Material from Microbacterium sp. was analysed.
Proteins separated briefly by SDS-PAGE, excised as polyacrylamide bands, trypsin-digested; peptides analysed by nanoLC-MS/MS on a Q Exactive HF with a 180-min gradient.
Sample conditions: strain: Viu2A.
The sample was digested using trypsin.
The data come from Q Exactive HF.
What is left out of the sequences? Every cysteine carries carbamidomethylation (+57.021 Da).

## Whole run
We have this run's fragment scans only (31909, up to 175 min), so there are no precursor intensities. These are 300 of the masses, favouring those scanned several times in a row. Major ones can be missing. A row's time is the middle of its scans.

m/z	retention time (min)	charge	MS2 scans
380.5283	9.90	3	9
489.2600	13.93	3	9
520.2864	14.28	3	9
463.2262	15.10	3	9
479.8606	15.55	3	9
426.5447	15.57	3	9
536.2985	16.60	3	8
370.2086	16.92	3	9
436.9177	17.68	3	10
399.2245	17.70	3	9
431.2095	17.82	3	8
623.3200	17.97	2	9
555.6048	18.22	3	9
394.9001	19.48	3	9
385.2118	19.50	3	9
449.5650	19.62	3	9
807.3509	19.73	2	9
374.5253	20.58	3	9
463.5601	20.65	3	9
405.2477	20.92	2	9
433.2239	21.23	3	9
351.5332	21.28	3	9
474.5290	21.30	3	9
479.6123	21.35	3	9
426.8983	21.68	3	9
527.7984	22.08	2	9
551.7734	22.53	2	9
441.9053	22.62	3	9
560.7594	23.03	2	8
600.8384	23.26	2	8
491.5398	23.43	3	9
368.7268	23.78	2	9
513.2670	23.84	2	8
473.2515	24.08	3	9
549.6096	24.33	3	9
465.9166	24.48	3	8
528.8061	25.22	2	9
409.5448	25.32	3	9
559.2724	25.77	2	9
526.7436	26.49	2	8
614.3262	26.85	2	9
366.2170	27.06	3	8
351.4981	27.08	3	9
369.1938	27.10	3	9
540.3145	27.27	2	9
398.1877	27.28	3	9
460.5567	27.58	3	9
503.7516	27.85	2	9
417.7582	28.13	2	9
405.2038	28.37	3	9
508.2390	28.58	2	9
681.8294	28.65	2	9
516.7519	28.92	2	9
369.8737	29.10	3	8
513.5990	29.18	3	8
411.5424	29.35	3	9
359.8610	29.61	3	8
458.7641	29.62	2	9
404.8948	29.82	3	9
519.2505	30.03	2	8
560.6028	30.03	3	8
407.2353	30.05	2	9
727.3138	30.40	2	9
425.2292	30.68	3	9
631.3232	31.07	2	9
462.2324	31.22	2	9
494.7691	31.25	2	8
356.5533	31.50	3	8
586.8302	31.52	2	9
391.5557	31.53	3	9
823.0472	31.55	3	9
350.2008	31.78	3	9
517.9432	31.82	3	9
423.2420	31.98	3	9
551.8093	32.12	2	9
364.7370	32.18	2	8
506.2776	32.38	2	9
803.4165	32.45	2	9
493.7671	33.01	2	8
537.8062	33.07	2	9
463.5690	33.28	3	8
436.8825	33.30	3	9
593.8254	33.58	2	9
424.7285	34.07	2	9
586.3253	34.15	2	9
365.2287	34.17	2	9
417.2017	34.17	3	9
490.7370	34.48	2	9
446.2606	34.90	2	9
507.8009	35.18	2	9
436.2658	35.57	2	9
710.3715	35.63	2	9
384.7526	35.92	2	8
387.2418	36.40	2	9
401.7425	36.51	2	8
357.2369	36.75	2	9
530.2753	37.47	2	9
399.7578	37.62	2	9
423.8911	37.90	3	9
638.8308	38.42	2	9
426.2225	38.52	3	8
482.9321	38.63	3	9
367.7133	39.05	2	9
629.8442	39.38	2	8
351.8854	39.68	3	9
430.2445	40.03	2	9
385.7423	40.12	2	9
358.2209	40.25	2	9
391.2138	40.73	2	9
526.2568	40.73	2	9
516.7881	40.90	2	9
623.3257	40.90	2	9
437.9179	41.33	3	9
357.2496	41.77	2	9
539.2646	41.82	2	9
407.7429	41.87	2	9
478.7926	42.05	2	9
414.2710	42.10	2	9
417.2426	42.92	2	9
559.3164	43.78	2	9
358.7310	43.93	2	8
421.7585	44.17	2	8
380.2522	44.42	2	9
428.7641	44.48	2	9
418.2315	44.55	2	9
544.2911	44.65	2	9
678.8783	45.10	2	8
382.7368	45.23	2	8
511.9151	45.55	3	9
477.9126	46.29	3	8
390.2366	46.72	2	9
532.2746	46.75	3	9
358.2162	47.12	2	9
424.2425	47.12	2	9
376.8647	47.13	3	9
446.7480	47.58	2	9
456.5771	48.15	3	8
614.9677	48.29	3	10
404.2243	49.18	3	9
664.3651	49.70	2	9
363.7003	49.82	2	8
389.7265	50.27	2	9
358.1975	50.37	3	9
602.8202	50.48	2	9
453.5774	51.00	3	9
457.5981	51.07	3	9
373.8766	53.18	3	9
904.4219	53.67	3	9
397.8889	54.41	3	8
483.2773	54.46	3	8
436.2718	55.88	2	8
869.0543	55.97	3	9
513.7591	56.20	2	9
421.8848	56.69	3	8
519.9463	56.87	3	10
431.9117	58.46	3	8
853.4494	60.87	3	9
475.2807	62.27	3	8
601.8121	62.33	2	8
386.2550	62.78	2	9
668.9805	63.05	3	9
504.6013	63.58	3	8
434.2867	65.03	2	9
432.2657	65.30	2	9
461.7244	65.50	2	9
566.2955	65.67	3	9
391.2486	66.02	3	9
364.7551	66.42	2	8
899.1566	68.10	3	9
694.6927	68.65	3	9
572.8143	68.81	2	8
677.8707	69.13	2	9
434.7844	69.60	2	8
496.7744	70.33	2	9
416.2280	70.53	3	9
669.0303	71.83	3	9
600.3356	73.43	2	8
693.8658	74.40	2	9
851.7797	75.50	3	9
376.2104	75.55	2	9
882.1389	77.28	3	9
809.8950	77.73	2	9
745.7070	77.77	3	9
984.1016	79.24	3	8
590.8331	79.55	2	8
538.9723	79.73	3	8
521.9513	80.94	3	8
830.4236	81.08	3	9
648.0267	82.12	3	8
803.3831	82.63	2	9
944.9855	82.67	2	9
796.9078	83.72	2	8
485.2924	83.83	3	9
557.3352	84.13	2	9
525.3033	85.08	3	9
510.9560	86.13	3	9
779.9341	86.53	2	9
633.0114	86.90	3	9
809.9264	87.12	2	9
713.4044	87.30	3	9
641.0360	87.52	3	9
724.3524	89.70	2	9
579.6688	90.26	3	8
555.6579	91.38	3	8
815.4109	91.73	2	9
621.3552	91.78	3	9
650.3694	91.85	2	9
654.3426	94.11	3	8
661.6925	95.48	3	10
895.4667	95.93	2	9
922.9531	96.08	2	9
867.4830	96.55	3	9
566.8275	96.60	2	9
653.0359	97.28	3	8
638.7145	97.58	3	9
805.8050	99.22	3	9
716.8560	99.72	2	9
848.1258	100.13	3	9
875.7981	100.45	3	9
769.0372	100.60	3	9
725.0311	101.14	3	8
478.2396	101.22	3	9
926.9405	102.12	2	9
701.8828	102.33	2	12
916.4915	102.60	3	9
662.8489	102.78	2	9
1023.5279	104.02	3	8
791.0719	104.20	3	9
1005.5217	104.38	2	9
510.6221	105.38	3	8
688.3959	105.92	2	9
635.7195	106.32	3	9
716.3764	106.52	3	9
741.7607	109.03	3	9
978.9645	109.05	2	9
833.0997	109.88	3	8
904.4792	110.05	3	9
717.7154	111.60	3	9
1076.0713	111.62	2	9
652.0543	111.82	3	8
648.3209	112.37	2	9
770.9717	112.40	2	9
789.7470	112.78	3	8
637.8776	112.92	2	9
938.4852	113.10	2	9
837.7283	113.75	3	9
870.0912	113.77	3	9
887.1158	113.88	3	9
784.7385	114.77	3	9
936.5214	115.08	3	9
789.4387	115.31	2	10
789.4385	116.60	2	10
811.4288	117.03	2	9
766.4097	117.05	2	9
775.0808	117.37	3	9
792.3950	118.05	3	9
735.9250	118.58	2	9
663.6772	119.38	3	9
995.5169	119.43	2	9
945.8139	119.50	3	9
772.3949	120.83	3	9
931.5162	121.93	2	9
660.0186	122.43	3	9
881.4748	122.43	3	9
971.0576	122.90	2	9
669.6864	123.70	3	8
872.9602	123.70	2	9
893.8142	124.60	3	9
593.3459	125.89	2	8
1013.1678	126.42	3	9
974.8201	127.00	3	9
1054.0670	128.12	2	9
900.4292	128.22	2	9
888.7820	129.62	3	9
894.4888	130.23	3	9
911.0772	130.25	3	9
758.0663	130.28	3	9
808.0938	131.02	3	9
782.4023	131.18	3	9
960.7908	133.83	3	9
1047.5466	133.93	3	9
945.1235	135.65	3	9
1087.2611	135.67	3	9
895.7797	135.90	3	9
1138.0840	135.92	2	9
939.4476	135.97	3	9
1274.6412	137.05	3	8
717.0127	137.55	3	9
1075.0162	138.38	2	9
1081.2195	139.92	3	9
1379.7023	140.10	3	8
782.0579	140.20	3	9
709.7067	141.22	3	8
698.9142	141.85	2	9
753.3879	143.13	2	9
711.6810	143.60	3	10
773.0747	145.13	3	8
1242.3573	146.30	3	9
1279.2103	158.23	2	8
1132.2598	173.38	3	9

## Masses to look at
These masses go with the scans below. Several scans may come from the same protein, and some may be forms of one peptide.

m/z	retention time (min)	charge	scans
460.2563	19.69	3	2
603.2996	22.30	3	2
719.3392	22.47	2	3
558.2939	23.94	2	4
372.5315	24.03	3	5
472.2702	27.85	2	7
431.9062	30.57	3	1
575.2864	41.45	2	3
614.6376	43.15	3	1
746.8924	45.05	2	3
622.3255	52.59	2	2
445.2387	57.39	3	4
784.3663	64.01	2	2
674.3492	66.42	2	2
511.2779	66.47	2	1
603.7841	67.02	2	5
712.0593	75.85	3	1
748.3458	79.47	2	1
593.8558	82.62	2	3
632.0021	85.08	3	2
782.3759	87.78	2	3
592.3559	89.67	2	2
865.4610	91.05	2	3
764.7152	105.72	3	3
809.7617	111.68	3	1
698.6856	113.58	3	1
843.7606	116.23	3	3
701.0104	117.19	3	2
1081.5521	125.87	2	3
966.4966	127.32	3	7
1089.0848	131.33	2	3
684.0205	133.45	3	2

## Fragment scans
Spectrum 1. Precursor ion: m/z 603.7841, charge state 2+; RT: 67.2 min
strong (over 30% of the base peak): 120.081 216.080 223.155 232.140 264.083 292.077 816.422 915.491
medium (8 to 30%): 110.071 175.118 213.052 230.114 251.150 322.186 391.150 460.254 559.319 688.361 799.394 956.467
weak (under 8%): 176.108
Peak labels:
175.118  y1
232.140  y2
460.254  y4
559.319  y5
688.361  y6
816.422  y7
915.491  y8
292.077  b2
391.150  b3
799.394  y7-NH3
264.083  a2
Putative peptide: CMVQEVLDGR [confident, 99%]
Protein: Succinate dehydrogenase flavoprotein subunit (sdhA, A0A4Y4B7Z2, Microbacterium maritypicum)

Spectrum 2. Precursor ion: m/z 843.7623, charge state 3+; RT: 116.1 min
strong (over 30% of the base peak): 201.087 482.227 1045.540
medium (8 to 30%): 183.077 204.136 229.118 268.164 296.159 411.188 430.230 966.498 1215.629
Peak labels:
204.136  y2
430.230  y4
1045.540  y9
1215.629  y11
201.087  b2
183.077  b2-H2O
296.159  b3-H2O
411.188  b4-H2O
482.227  b5-H2O
229.118  internal-ID
268.164  internal-GLP
Putative peptide: EAIDAVIDLENMGLPFNRTPEGK [tentative, 60%]
Protein: Succinate dehydrogenase flavoprotein subunit (sdhA, A0A4Y4B7Z2, Microbacterium maritypicum), if the peptide is right

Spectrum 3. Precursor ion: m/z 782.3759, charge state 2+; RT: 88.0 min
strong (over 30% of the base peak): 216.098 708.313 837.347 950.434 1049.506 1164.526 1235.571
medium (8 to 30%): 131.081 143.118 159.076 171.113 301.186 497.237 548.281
Peak labels:
548.281  y6
708.313  y7
837.347  y8
950.434  y9
1049.506  y10
1164.526  y11
1235.571  y12
159.076  b2
216.098  b3
497.237  b6-H2O
131.081  a2
143.118  internal-GL-CO
171.113  internal-GL
Putative peptide: SAGLADVLECATGGSR [confident, 99%]
Protein: Uncharacterized protein (NMQ05_09175, A0ACD4BBW7, Microbacterium maritypicum)

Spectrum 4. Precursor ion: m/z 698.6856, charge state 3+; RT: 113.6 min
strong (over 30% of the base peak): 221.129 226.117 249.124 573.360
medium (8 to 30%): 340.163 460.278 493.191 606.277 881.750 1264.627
Peak labels:
460.278  y4
573.360  y5
249.124  b2
493.191  b4
606.277  b5
221.129  a2
226.117  internal-PQ
340.163  internal-PQN
Putative peptide: TFEDLPQNAQDYVLALEK [fairly confident, 90%]
Protein: Adenylosuccinate synthase (NMQ05_00465, A0ACD4B5X1, Microbacterium maritypicum)

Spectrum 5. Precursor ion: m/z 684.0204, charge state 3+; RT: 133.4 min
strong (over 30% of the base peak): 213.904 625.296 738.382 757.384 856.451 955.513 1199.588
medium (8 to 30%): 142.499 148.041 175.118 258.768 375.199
Peak labels:
175.118  y1
375.199  y3
625.296  y5
738.382  y6
757.384  b7
856.451  b8
955.513  b9
1199.588  b11
Putative peptide: RAITADEVVEDLLSYAER [fairly confident, 90%]
Protein: Adenylosuccinate synthase (NMQ05_00465, A0ACD4B5X1, Microbacterium maritypicum)

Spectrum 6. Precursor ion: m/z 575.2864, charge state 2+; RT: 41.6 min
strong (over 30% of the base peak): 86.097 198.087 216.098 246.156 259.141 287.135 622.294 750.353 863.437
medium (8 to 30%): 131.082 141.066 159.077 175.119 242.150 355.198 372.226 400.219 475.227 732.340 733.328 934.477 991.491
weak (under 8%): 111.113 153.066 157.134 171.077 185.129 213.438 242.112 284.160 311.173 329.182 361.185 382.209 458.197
Peak labels:
175.119  y1
246.156  y2
361.185  y3
475.227  y4
622.294  y5
750.353  y6
863.437  y7
934.477  y8
991.491  y9
159.077  b2
216.098  b3
287.135  b4
400.219  b5
458.197  y4-NH3
732.340  y6-H2O
733.328  y6-NH3
141.066  b2-H2O
198.087  b3-H2O
382.209  b5-H2O
131.082  a2
259.141  a4
372.226  a5
157.134  internal-AL-CO
185.129  internal-AL
242.150  internal-LQ
329.182  internal-SGAL
86.097  imm. L/I
Putative peptide: ASGALQFNDAR [confident, 99%]
Protein: Uncharacterized protein (NMQ05_09175, A0ACD4BBW7, Microbacterium maritypicum)

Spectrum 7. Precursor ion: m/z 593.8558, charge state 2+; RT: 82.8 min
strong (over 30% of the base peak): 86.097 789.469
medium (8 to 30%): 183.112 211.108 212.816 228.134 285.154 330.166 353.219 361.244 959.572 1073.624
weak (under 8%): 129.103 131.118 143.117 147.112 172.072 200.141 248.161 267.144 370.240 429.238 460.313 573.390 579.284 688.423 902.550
Peak labels:
147.112  y1
248.161  y2
361.244  y3
460.313  y4
573.390  y5
688.423  y6
789.469  y7
902.550  y8
959.572  y9
1073.624  y10
228.134  b2
285.154  b3
129.103  y1-H2O
211.108  b2-NH3
267.144  b3-H2O
200.141  a2
172.072  internal-NG
330.166  internal-ITD
86.097  imm. L/I
Putative peptide: INGITDLVLTK [confident, 99%]
Protein: Adenylosuccinate synthase (NMQ05_00465, A0ACD4B5X1, Microbacterium maritypicum)

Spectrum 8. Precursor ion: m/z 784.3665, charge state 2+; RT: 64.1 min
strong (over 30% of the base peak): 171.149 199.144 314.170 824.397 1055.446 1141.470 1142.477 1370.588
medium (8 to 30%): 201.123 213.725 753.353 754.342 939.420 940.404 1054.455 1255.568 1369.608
Peak labels:
753.353  y7
824.397  y8
939.420  y9
1054.455  y10
1141.470  y11
1369.608  y13
199.144  b2
314.170  b3
171.149  a2
201.123  internal-LS
Putative peptide: VVDLSDDASASGFER [confident, 99%]
Protein: UPF0256 protein (MLI01_14770, A0A4Y4B787, Microbacterium maritypicum)

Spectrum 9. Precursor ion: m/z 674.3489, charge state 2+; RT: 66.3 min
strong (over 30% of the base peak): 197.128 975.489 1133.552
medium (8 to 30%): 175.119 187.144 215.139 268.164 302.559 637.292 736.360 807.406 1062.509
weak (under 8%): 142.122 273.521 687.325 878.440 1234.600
Peak labels:
175.119  y1
637.292  y5
736.360  y6
807.406  y7
878.440  y8
975.489  y9
1062.509  y10
1133.552  y11
1234.600  y12
215.139  b2
197.128  b2-H2O
268.164  b3-H2O
187.144  a2
Putative peptide: ITASPAAVEAFDR [confident, 99%]
Protein: UPF0256 protein (MLI01_14770, A0A4Y4B787, Microbacterium maritypicum)

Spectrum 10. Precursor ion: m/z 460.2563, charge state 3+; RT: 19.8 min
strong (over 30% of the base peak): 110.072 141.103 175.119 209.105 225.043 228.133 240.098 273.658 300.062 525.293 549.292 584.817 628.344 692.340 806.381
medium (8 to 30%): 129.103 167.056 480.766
Peak labels:
175.119  y1
273.658  y5(2+)
480.766  y9(2+)
549.292  y10(2+)
584.817  y11(2+)
110.072  imm. H
Putative peptide: LPAHATIETGGRR [fairly confident, 90%]
Protein: Gamma-aminobutyraldehyde dehydrogenase (betB, A0A4Y4B6E3, Microbacterium maritypicum)

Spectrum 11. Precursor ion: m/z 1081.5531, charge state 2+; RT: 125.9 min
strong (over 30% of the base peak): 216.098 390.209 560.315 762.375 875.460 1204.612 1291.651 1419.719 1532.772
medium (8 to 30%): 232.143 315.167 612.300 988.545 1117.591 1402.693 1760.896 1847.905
Peak labels:
232.143  y2
390.209  y4
560.315  y6
762.375  y8
875.460  y9
988.545  y10
1117.591  y11
1204.612  y12
1291.651  y13
1419.719  y14
1532.772  y15
1760.896  y17
1847.905  y18
216.098  b2
315.167  b3
1402.693  y14-NH3
612.300  b6-H2O
Putative peptide: NTVSDLLQSSEIISDAVSAGR [confident, 99%]
Protein: Carbonic anhydrase (NMQ05_12100, A0ACD4B2T9, Microbacterium maritypicum)

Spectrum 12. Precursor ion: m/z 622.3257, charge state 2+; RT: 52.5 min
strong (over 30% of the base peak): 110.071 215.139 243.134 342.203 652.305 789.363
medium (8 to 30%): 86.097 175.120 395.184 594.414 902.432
Peak labels:
175.120  y1
652.305  y6
789.363  y7
395.184  y7(2+)
243.134  b2
342.203  b3
215.139  a2
86.097  imm. L/I
110.071  imm. H
Putative peptide: EIVLHGFESGR [confident, 99%]
Protein: Cytochrome bc1 complex cytochrome b subunit (F6W70_10200, A0AAD3X5L8, Microbacterium maritypicum)

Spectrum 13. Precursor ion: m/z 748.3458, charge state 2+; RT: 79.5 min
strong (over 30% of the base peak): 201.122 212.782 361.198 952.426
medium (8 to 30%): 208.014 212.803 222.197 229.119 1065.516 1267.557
Peak labels:
361.198  y2
952.426  y8
1065.516  y9
1267.557  y11
229.119  b2
201.122  a2
Putative peptide: VEDSLGFTNGDWR [fairly confident, 90%]
Protein: UPF0256 protein (MLI01_14770, A0A4Y4B787, Microbacterium maritypicum)

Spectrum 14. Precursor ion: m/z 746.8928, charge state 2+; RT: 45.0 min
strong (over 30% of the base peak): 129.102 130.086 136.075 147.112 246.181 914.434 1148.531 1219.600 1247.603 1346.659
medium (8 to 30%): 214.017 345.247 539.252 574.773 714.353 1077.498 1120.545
Peak labels:
147.112  y1
246.181  y2
345.247  y3
714.353  b6
914.434  b8
1077.498  b9
539.252  b9(2+)
1148.531  b10
574.773  b10(2+)
1247.603  b11
1346.659  b12
129.102  y1-H2O
130.086  y1-NH3
1120.545  a10
1219.600  a11
136.075  imm. Y
Putative peptide: NSIRQDAEYAVVK [confident, 99%]
Protein: 50S ribosomal protein L10 (rplJ, A0ACD4B453, Microbacterium maritypicum)

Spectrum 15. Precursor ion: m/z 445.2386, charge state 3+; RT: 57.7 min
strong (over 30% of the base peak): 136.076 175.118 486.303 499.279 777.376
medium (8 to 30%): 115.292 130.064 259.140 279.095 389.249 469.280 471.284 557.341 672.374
Peak labels:
175.118  y1
389.249  y3
486.303  y4
557.341  y5
672.374  y6
499.279  b4
777.376  b6
259.140  y2-NH3
469.280  y4-NH3
471.284  a4
136.076  imm. Y
Putative peptide: RVGWYDAPITR [confident, 99%]
Protein: Adenylosuccinate synthase (NMQ05_00465, A0ACD4B5X1, Microbacterium maritypicum)

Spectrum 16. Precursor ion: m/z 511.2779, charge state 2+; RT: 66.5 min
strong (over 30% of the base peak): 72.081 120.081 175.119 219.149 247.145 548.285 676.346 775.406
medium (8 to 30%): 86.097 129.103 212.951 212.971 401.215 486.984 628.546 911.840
Peak labels:
175.119  y1
401.215  y3
548.285  y4
676.346  y5
775.406  y6
247.145  b2
219.149  a2
72.081  imm. V
120.081  imm. F
Putative peptide: VFVQFPER [confident, 99%]
Protein: FAD-dependent oxidoreductase (PWF71_09850, A0AAJ5V6P6, Microbacterium maritypicum)

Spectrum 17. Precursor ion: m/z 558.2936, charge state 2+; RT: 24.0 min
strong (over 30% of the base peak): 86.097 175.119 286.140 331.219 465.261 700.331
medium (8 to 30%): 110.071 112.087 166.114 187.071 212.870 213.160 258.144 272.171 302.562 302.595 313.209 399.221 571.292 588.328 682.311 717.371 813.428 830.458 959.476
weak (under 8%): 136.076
Peak labels:
175.119  y1
331.219  y2
588.328  y5
717.371  y6
830.458  y7
465.261  y8(2+)
187.071  b2
286.140  b3
399.221  b4
313.209  y2-H2O
571.292  y5-NH3
700.331  y6-NH3
813.428  y7-NH3
258.144  a3
213.160  internal-VI
86.097  imm. L/I
112.087  imm. R-NH3
Putative peptide: ADVIEAADRR [confident, 99%]
Protein: Ornithine carbamoyltransferase (argF, A0ACD4B9J5, Microbacterium maritypicum)

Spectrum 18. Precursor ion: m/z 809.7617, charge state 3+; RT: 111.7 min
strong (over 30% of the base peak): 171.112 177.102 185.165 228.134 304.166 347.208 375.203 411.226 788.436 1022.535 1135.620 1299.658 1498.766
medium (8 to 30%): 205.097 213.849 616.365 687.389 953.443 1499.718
Peak labels:
687.389  y7
788.436  y8
1022.535  y10
1135.620  y11
1498.766  y14
171.112  b2
228.134  b3
375.203  b4
347.208  a4
177.102  internal-GF-CO
205.097  internal-GF
304.166  internal-VGF
411.226  internal-PIAE
Putative peptide: AVGFVGSTPIAEYIYATAAANGKR [fairly confident, 90%]
Protein: CoA-acylating methylmalonate-semialdehyde dehydrogenase (NMQ05_15970, A0ACD4B5F0, Microbacterium maritypicum)

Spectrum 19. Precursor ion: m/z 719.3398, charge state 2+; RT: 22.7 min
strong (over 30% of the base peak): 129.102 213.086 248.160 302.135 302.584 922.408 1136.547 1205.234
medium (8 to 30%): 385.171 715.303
Peak labels:
248.160  y2
922.408  y8
1136.547  y10
302.135  b3
129.102  y1-H2O
213.086  b2-H2O
385.171  b4-H2O
Putative peptide: (ac)-STATLSKDDNDTK [fairly confident, 90%]
Protein: Cytochrome bc1 complex cytochrome b subunit (F6W70_10200, A0AAD3X5L8, Microbacterium maritypicum)

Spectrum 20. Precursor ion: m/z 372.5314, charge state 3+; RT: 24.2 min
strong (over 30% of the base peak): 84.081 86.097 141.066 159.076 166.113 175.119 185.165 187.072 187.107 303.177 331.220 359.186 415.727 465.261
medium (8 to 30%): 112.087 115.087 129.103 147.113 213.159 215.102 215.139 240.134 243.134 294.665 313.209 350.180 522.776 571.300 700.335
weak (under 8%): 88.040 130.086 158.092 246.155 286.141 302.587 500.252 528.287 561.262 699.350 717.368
Same neutral mass as scan 17, at another charge and at about the same time. The peaks in common include that scan's b2, b3, y1, y2, y6 and y8(2+).
Peak labels:
175.119  y1
331.220  y2
166.113  y2(2+)
294.665  y5(2+)
717.368  y6
359.186  y6(2+)
415.727  y7(2+)
465.261  y8(2+)
522.776  y9(2+)
187.072  b2
286.141  b3
158.092  y1-NH3
313.209  y2-H2O
500.252  y4-NH3
571.300  y5-NH3
699.350  y6-H2O
700.335  y6-NH3
350.180  y6-H2O(2+)
159.076  a2
185.165  internal-VI-CO
187.107  internal-DV-CO
213.159  internal-VI
215.102  internal-DV
215.139  internal-IE-CO
243.134  internal-IE
86.097  imm. L/I
88.040  imm. D
112.087  imm. R-NH3
Putative peptide: ADVIEAADRR [confident, 99%]
Protein: Ornithine carbamoyltransferase (argF, A0ACD4B9J5, Microbacterium maritypicum)

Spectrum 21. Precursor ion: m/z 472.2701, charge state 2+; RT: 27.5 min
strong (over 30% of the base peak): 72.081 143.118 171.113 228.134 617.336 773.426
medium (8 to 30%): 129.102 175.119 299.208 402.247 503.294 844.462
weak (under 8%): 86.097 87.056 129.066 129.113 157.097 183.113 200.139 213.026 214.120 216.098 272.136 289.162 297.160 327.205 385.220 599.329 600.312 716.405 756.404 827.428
Peak labels:
175.119  y1
289.162  y2
402.247  y3
503.294  y4
617.336  y5
716.405  y6
773.426  y7
844.462  y8
171.113  b2
228.134  b3
327.205  b4
272.136  y2-NH3
385.220  y3-NH3
599.329  y5-H2O
600.312  y5-NH3
756.404  y7-NH3
143.118  a2
200.139  a3
299.208  a4
129.066  internal-AG
129.102  internal-GV-CO
157.097  internal-GV
214.120  internal-VN
216.098  internal-NT
72.081  imm. V
86.097  imm. L/I
87.056  imm. N
129.113  imm. R
Putative peptide: VAGVNTLNR [confident, 99%]
Protein: 50S ribosomal protein L23 (rplW, A0ACD4B480, Microbacterium maritypicum)

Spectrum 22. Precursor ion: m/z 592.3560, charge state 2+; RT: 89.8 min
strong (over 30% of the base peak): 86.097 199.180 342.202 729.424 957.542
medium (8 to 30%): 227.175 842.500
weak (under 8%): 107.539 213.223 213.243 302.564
Peak labels:
729.424  y7
957.542  y9
227.175  b2
342.202  b3
199.180  a2
86.097  imm. L/I
Putative peptide: ILDLPTALTAR [fairly confident, 90%]
Protein: UPF0256 protein (MLI01_14770, A0A4Y4B787, Microbacterium maritypicum)

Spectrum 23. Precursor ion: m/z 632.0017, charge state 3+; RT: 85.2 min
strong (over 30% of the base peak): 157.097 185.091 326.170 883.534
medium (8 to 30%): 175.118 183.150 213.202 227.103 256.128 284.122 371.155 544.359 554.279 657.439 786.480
Peak labels:
175.118  y1
544.359  y4
657.439  y5
786.480  y6
883.534  y7
185.091  b2
256.128  b3
371.155  b4
157.097  a2
227.103  internal-PE
284.122  internal-PAD
326.170  internal-PLD
554.279  internal-PLDLD
Putative peptide: SPADSPLDLDPELLQKR [confident, 99%]
Protein: Arginine--tRNA ligase (argS, A0AAD3X4N5, Microbacterium maritypicum)

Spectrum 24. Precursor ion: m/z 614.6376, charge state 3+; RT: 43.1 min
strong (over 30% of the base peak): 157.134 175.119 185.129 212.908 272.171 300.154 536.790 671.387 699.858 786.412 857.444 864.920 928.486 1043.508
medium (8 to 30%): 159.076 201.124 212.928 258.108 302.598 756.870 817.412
Peak labels:
175.119  y1
536.790  y9(2+)
699.858  y12(2+)
756.870  y13(2+)
864.920  y15(2+)
201.124  b2
Putative peptide: ISENPNDPEVTDRLSR [fairly confident, 90%]
Protein: NYN domain-containing protein (NMQ05_12835, A0ACD4B345, Microbacterium maritypicum)
Likely co-fragmented peptide: LADAADAQSLPR (2+, m/z 614.32): b2 185.129, y2 272.171, b3 300.154, y6 671.387, y7 786.412, y8 857.444, y9 928.486, y10 1043.508

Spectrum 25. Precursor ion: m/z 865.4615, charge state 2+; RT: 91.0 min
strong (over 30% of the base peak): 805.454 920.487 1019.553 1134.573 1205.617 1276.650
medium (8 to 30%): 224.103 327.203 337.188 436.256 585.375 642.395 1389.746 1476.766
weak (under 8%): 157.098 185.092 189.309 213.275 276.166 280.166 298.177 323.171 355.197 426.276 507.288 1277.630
Peak labels:
276.166  y2
585.375  y5
642.395  y6
805.454  y7
920.487  y8
1019.553  y9
1134.573  y10
1205.617  y11
1276.650  y12
1389.746  y13
1476.766  y14
157.098  b2
323.171  b4-H2O
436.256  b5-H2O
507.288  b6-H2O
185.092  internal-PS
280.166  internal-PSL-H2O
298.177  internal-PSL
355.197  internal-GPSL
Putative peptide: VGPSLAADVDYGPLVTR [confident, 99%]
Protein: CoA-acylating methylmalonate-semialdehyde dehydrogenase (NMQ05_15970, A0ACD4B5F0, Microbacterium maritypicum)

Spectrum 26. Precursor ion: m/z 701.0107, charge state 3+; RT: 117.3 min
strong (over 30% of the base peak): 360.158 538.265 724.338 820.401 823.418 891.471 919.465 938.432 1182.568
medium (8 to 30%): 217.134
Peak labels:
538.265  y4
724.338  y5
823.418  y6
938.432  y7
1182.568  y9
820.401  b7
919.465  b8
891.471  a8
360.158  internal-PFD
Putative peptide: SSLDRFNVPFDVWFSER [fairly confident, 90%]
Protein: Arginine--tRNA ligase (argS, A0AAD3X4N5, Microbacterium maritypicum)

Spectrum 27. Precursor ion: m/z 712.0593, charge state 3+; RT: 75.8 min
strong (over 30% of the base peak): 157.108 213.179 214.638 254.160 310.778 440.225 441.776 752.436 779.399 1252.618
Peak labels:
214.638  y3(2+)
441.776  y7(2+)
254.160  b2
440.225  b4
779.399  b7
1252.618  b12
157.108  y1-H2O
752.436  y6-NH3
Putative peptide: RPGEPLELSASDIVLERPR [fairly confident, 90%]
Protein: Arginine--tRNA ligase (argS, A0AAD3X4N5, Microbacterium maritypicum)

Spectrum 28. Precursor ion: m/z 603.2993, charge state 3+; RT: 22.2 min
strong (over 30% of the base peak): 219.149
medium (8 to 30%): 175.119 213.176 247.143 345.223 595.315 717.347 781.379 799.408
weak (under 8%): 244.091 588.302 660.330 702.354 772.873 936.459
Peak labels:
175.119  y1
345.223  y3
588.302  y5
702.354  y6
799.408  y7
936.459  y8
595.315  y10(2+)
717.347  y12(2+)
781.379  y13(2+)
247.143  b2
772.873  b13-H2O(2+)
219.149  a2
244.091  internal-QD
Putative peptide: FVQDEPRHPNQDVAR [confident, 99%]
Protein: Carbonic anhydrase (NMQ05_12100, A0ACD4B2T9, Microbacterium maritypicum)

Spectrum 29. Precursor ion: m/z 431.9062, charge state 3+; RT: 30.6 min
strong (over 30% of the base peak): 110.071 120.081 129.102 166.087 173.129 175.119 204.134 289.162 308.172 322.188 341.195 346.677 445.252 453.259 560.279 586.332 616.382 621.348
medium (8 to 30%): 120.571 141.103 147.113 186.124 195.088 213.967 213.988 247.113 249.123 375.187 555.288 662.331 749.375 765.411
Peak labels:
175.119  y1
289.162  y3
445.252  y5
560.279  y6
453.259  b5
621.348  b7
308.172  b3-NH3
Putative peptide: RPAGAPAIDGVGGR [fairly confident, 90%]
Protein: Uncharacterized protein (F6W70_12215, A0AAD3X0R4, Microbacterium maritypicum)

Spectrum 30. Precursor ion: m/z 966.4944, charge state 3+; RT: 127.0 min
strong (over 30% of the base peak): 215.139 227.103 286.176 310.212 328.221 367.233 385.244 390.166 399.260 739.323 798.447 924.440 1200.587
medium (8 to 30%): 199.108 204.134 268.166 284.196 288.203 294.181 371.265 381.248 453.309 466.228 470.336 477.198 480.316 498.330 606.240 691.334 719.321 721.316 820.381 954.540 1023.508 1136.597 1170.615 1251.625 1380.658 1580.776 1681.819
Peak labels:
204.134  y2
466.228  y4
739.323  y7
924.440  y9
1023.508  y10
1136.597  y11
1251.625  y12
1380.658  y13
1580.776  y15
1681.819  y16
1200.587  y22(2+)
215.139  b2
328.221  b3
399.260  b4
498.330  b5
721.316  y7-H2O
310.212  b3-H2O
381.248  b4-H2O
480.316  b5-H2O
371.265  a4
470.336  a5
199.108  internal-PE-CO
227.103  internal-PE
268.166  internal-AVP
284.196  internal-LAV
286.176  internal-TLA
385.244  internal-TLAV
390.166  internal-PEY
477.198  internal-PEYS
606.240  internal-PEYSE
719.321  internal-PEYSEL
Putative peptide: LTLAVPEYSELTSIEDLVGKGSEFDGK [confident, 99%]
Protein: Glycine betaine ABC transporter substrate-binding protein (F6W70_16165, A0AAD3WZC9, Microbacterium maritypicum)

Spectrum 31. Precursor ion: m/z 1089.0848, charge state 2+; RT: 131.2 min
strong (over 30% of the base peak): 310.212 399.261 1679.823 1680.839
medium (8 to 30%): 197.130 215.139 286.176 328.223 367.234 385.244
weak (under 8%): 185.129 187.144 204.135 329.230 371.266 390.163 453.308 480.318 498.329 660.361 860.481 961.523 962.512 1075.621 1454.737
Relative to scan 30, the neutral mass is about 720.31 Da lighter. The peaks in common include that scan's b2, b3, b4, b5 and y2. Shifted by that mass: that scan's y13 to 660.361 (y6 here), y15 to 860.481 (y8 here), y16 to 961.523 (y9 here).
Peak labels:
204.135  y2
660.361  y6
860.481  y8
961.523  y9
1679.823  y15
215.139  b2
328.223  b3
399.261  b4
498.329  b5
286.176  y3-NH3
197.130  b2-H2O
310.212  b3-H2O
480.318  b5-H2O
187.144  a2
371.266  a4
185.129  internal-LA
385.244  internal-TLAV
390.163  internal-PEY
Putative peptide: LTLAVPEYSELTSIEDLVGK [fairly confident, 90%]
Protein: Glycine betaine ABC transporter substrate-binding protein (F6W70_16165, A0AAD3WZC9, Microbacterium maritypicum)

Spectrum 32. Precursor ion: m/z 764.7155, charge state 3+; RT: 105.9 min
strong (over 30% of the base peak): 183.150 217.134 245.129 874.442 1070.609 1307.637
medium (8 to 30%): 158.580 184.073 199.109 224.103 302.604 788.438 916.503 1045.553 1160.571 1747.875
Peak labels:
788.438  y6
916.503  y7
1045.553  y8
1160.571  y9
1307.637  y10
1747.875  y14
874.442  y14(2+)
199.109  internal-PT
217.134  internal-PF-CO
245.129  internal-PF
Putative peptide: VGSGPFPTELFDEQGEWLRK [fairly confident, 90%]
Protein: Adenylosuccinate synthase (NMQ05_00465, A0ACD4B5X1, Microbacterium maritypicum)

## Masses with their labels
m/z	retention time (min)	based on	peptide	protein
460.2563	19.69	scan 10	LPAHATIETGGRR	betB
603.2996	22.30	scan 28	FVQDEPRHPNQDVAR	Carbonic anhydrase (A0ACD4B2T9)
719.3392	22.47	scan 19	(ac)-STATLSKDDNDTK	Cytochrome bc1 complex cytochrome b subunit (A0AAD3X5L8)
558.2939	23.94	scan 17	ADVIEAADRR	argF
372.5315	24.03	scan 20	ADVIEAADRR	argF
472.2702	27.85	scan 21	VAGVNTLNR	rplW
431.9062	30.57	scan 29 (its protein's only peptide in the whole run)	RPAGAPAIDGVGGR	Uncharacterized protein (A0AAD3X0R4) (rests on one peptide)
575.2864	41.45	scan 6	ASGALQFNDAR	Uncharacterized protein (A0ACD4BBW7)
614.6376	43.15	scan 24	ISENPNDPEVTDRLSR	NYN domain-containing protein (A0ACD4B345)
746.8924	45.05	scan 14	NSIRQDAEYAVVK	rplJ
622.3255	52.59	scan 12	EIVLHGFESGR	Cytochrome bc1 complex cytochrome b subunit (A0AAD3X5L8)
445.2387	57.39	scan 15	RVGWYDAPITR	Adenylosuccinate synthase (A0ACD4B5X1)
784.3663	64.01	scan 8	VVDLSDDASASGFER	UPF0256 protein (A0A4Y4B787)
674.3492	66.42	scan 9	ITASPAAVEAFDR	UPF0256 protein (A0A4Y4B787)
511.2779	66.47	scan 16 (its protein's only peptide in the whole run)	VFVQFPER	FAD-dependent oxidoreductase (A0AAJ5V6P6) (rests on one peptide)
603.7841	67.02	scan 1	CMVQEVLDGR	sdhA
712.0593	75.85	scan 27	RPGEPLELSASDIVLERPR	argS
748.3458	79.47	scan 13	VEDSLGFTNGDWR	UPF0256 protein (A0A4Y4B787)
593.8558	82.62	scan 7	INGITDLVLTK	Adenylosuccinate synthase (A0ACD4B5X1)
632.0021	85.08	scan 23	SPADSPLDLDPELLQKR	argS
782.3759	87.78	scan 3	SAGLADVLECATGGSR	Uncharacterized protein (A0ACD4BBW7)
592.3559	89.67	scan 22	ILDLPTALTAR	UPF0256 protein (A0A4Y4B787)
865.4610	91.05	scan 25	VGPSLAADVDYGPLVTR	CoA-acylating methylmalonate-semialdehyde dehydrogenase (A0ACD4B5F0)
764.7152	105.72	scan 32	VGSGPFPTELFDEQGEWLRK	Adenylosuccinate synthase (A0ACD4B5X1)
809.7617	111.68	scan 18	AVGFVGSTPIAEYIYATAAANGKR	CoA-acylating methylmalonate-semialdehyde dehydrogenase (A0ACD4B5F0)
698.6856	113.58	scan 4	TFEDLPQNAQDYVLALEK	Adenylosuccinate synthase (A0ACD4B5X1)
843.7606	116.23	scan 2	EAIDAVIDLENMGLPFNRTPEGK (uncertain)	sdhA, if the peptide is right
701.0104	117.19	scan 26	SSLDRFNVPFDVWFSER	argS
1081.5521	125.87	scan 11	NTVSDLLQSSEIISDAVSAGR	Carbonic anhydrase (A0ACD4B2T9)
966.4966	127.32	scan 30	LTLAVPEYSELTSIEDLVGKGSEFDGK	Glycine betaine ABC transporter substrate-binding protein (A0AAD3WZC9)
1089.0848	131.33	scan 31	LTLAVPEYSELTSIEDLVGK	Glycine betaine ABC transporter substrate-binding protein (A0AAD3WZC9)
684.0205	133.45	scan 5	RAITADEVVEDLLSYAER	Adenylosuccinate synthase (A0ACD4B5X1)

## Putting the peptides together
- Scans 3 and 6: 2 peptides of Uncharacterized protein (NMQ05_09175, A0ACD4BBW7, Microbacterium maritypicum). These scans cover residues 124-139 and 179-189 of its 303 residues.
- Scans 4, 5, 7, 15 and 32: 5 peptides of Adenylosuccinate synthase (NMQ05_00465, A0ACD4B5X1, Microbacterium maritypicum). These scans cover residues 178-195, 272-291, 305-315, 320-330 and 385-402 of its 428 residues.
- Scans 8, 9, 13 and 22: 4 peptides of UPF0256 protein (MLI01_14770, A0A4Y4B787, Microbacterium maritypicum). These scans cover residues 28-42, 326-336, 348-360 and 408-420 of its 434 residues.
- Scans 11 and 28: 2 peptides of Carbonic anhydrase (NMQ05_12100, A0ACD4B2T9, Microbacterium maritypicum). These scans cover residues 21-35 and 167-187 of its 229 residues.
- Scans 12 and 19: 2 peptides of Cytochrome bc1 complex cytochrome b subunit (F6W70_10200, A0AAD3X5L8, Microbacterium maritypicum). These scans cover residues 2-14 and 453-463 of its 603 residues.
- Scans 18 and 25: 2 peptides of CoA-acylating methylmalonate-semialdehyde dehydrogenase (NMQ05_15970, A0ACD4B5F0, Microbacterium maritypicum). These scans cover residues 221-244 and 312-328 of its 500 residues.
- Scans 23, 26 and 27: 3 peptides of Arginine--tRNA ligase (argS, A0AAD3X4N5, Microbacterium maritypicum). These scans cover residues 22-40, 242-258 and 408-424 of its 554 residues.
- Scans 30 and 31: 2 peptides of Glycine betaine ABC transporter substrate-binding protein (F6W70_16165, A0AAD3WZC9, Microbacterium maritypicum). These scans cover residues 126-152 of its 301 residues.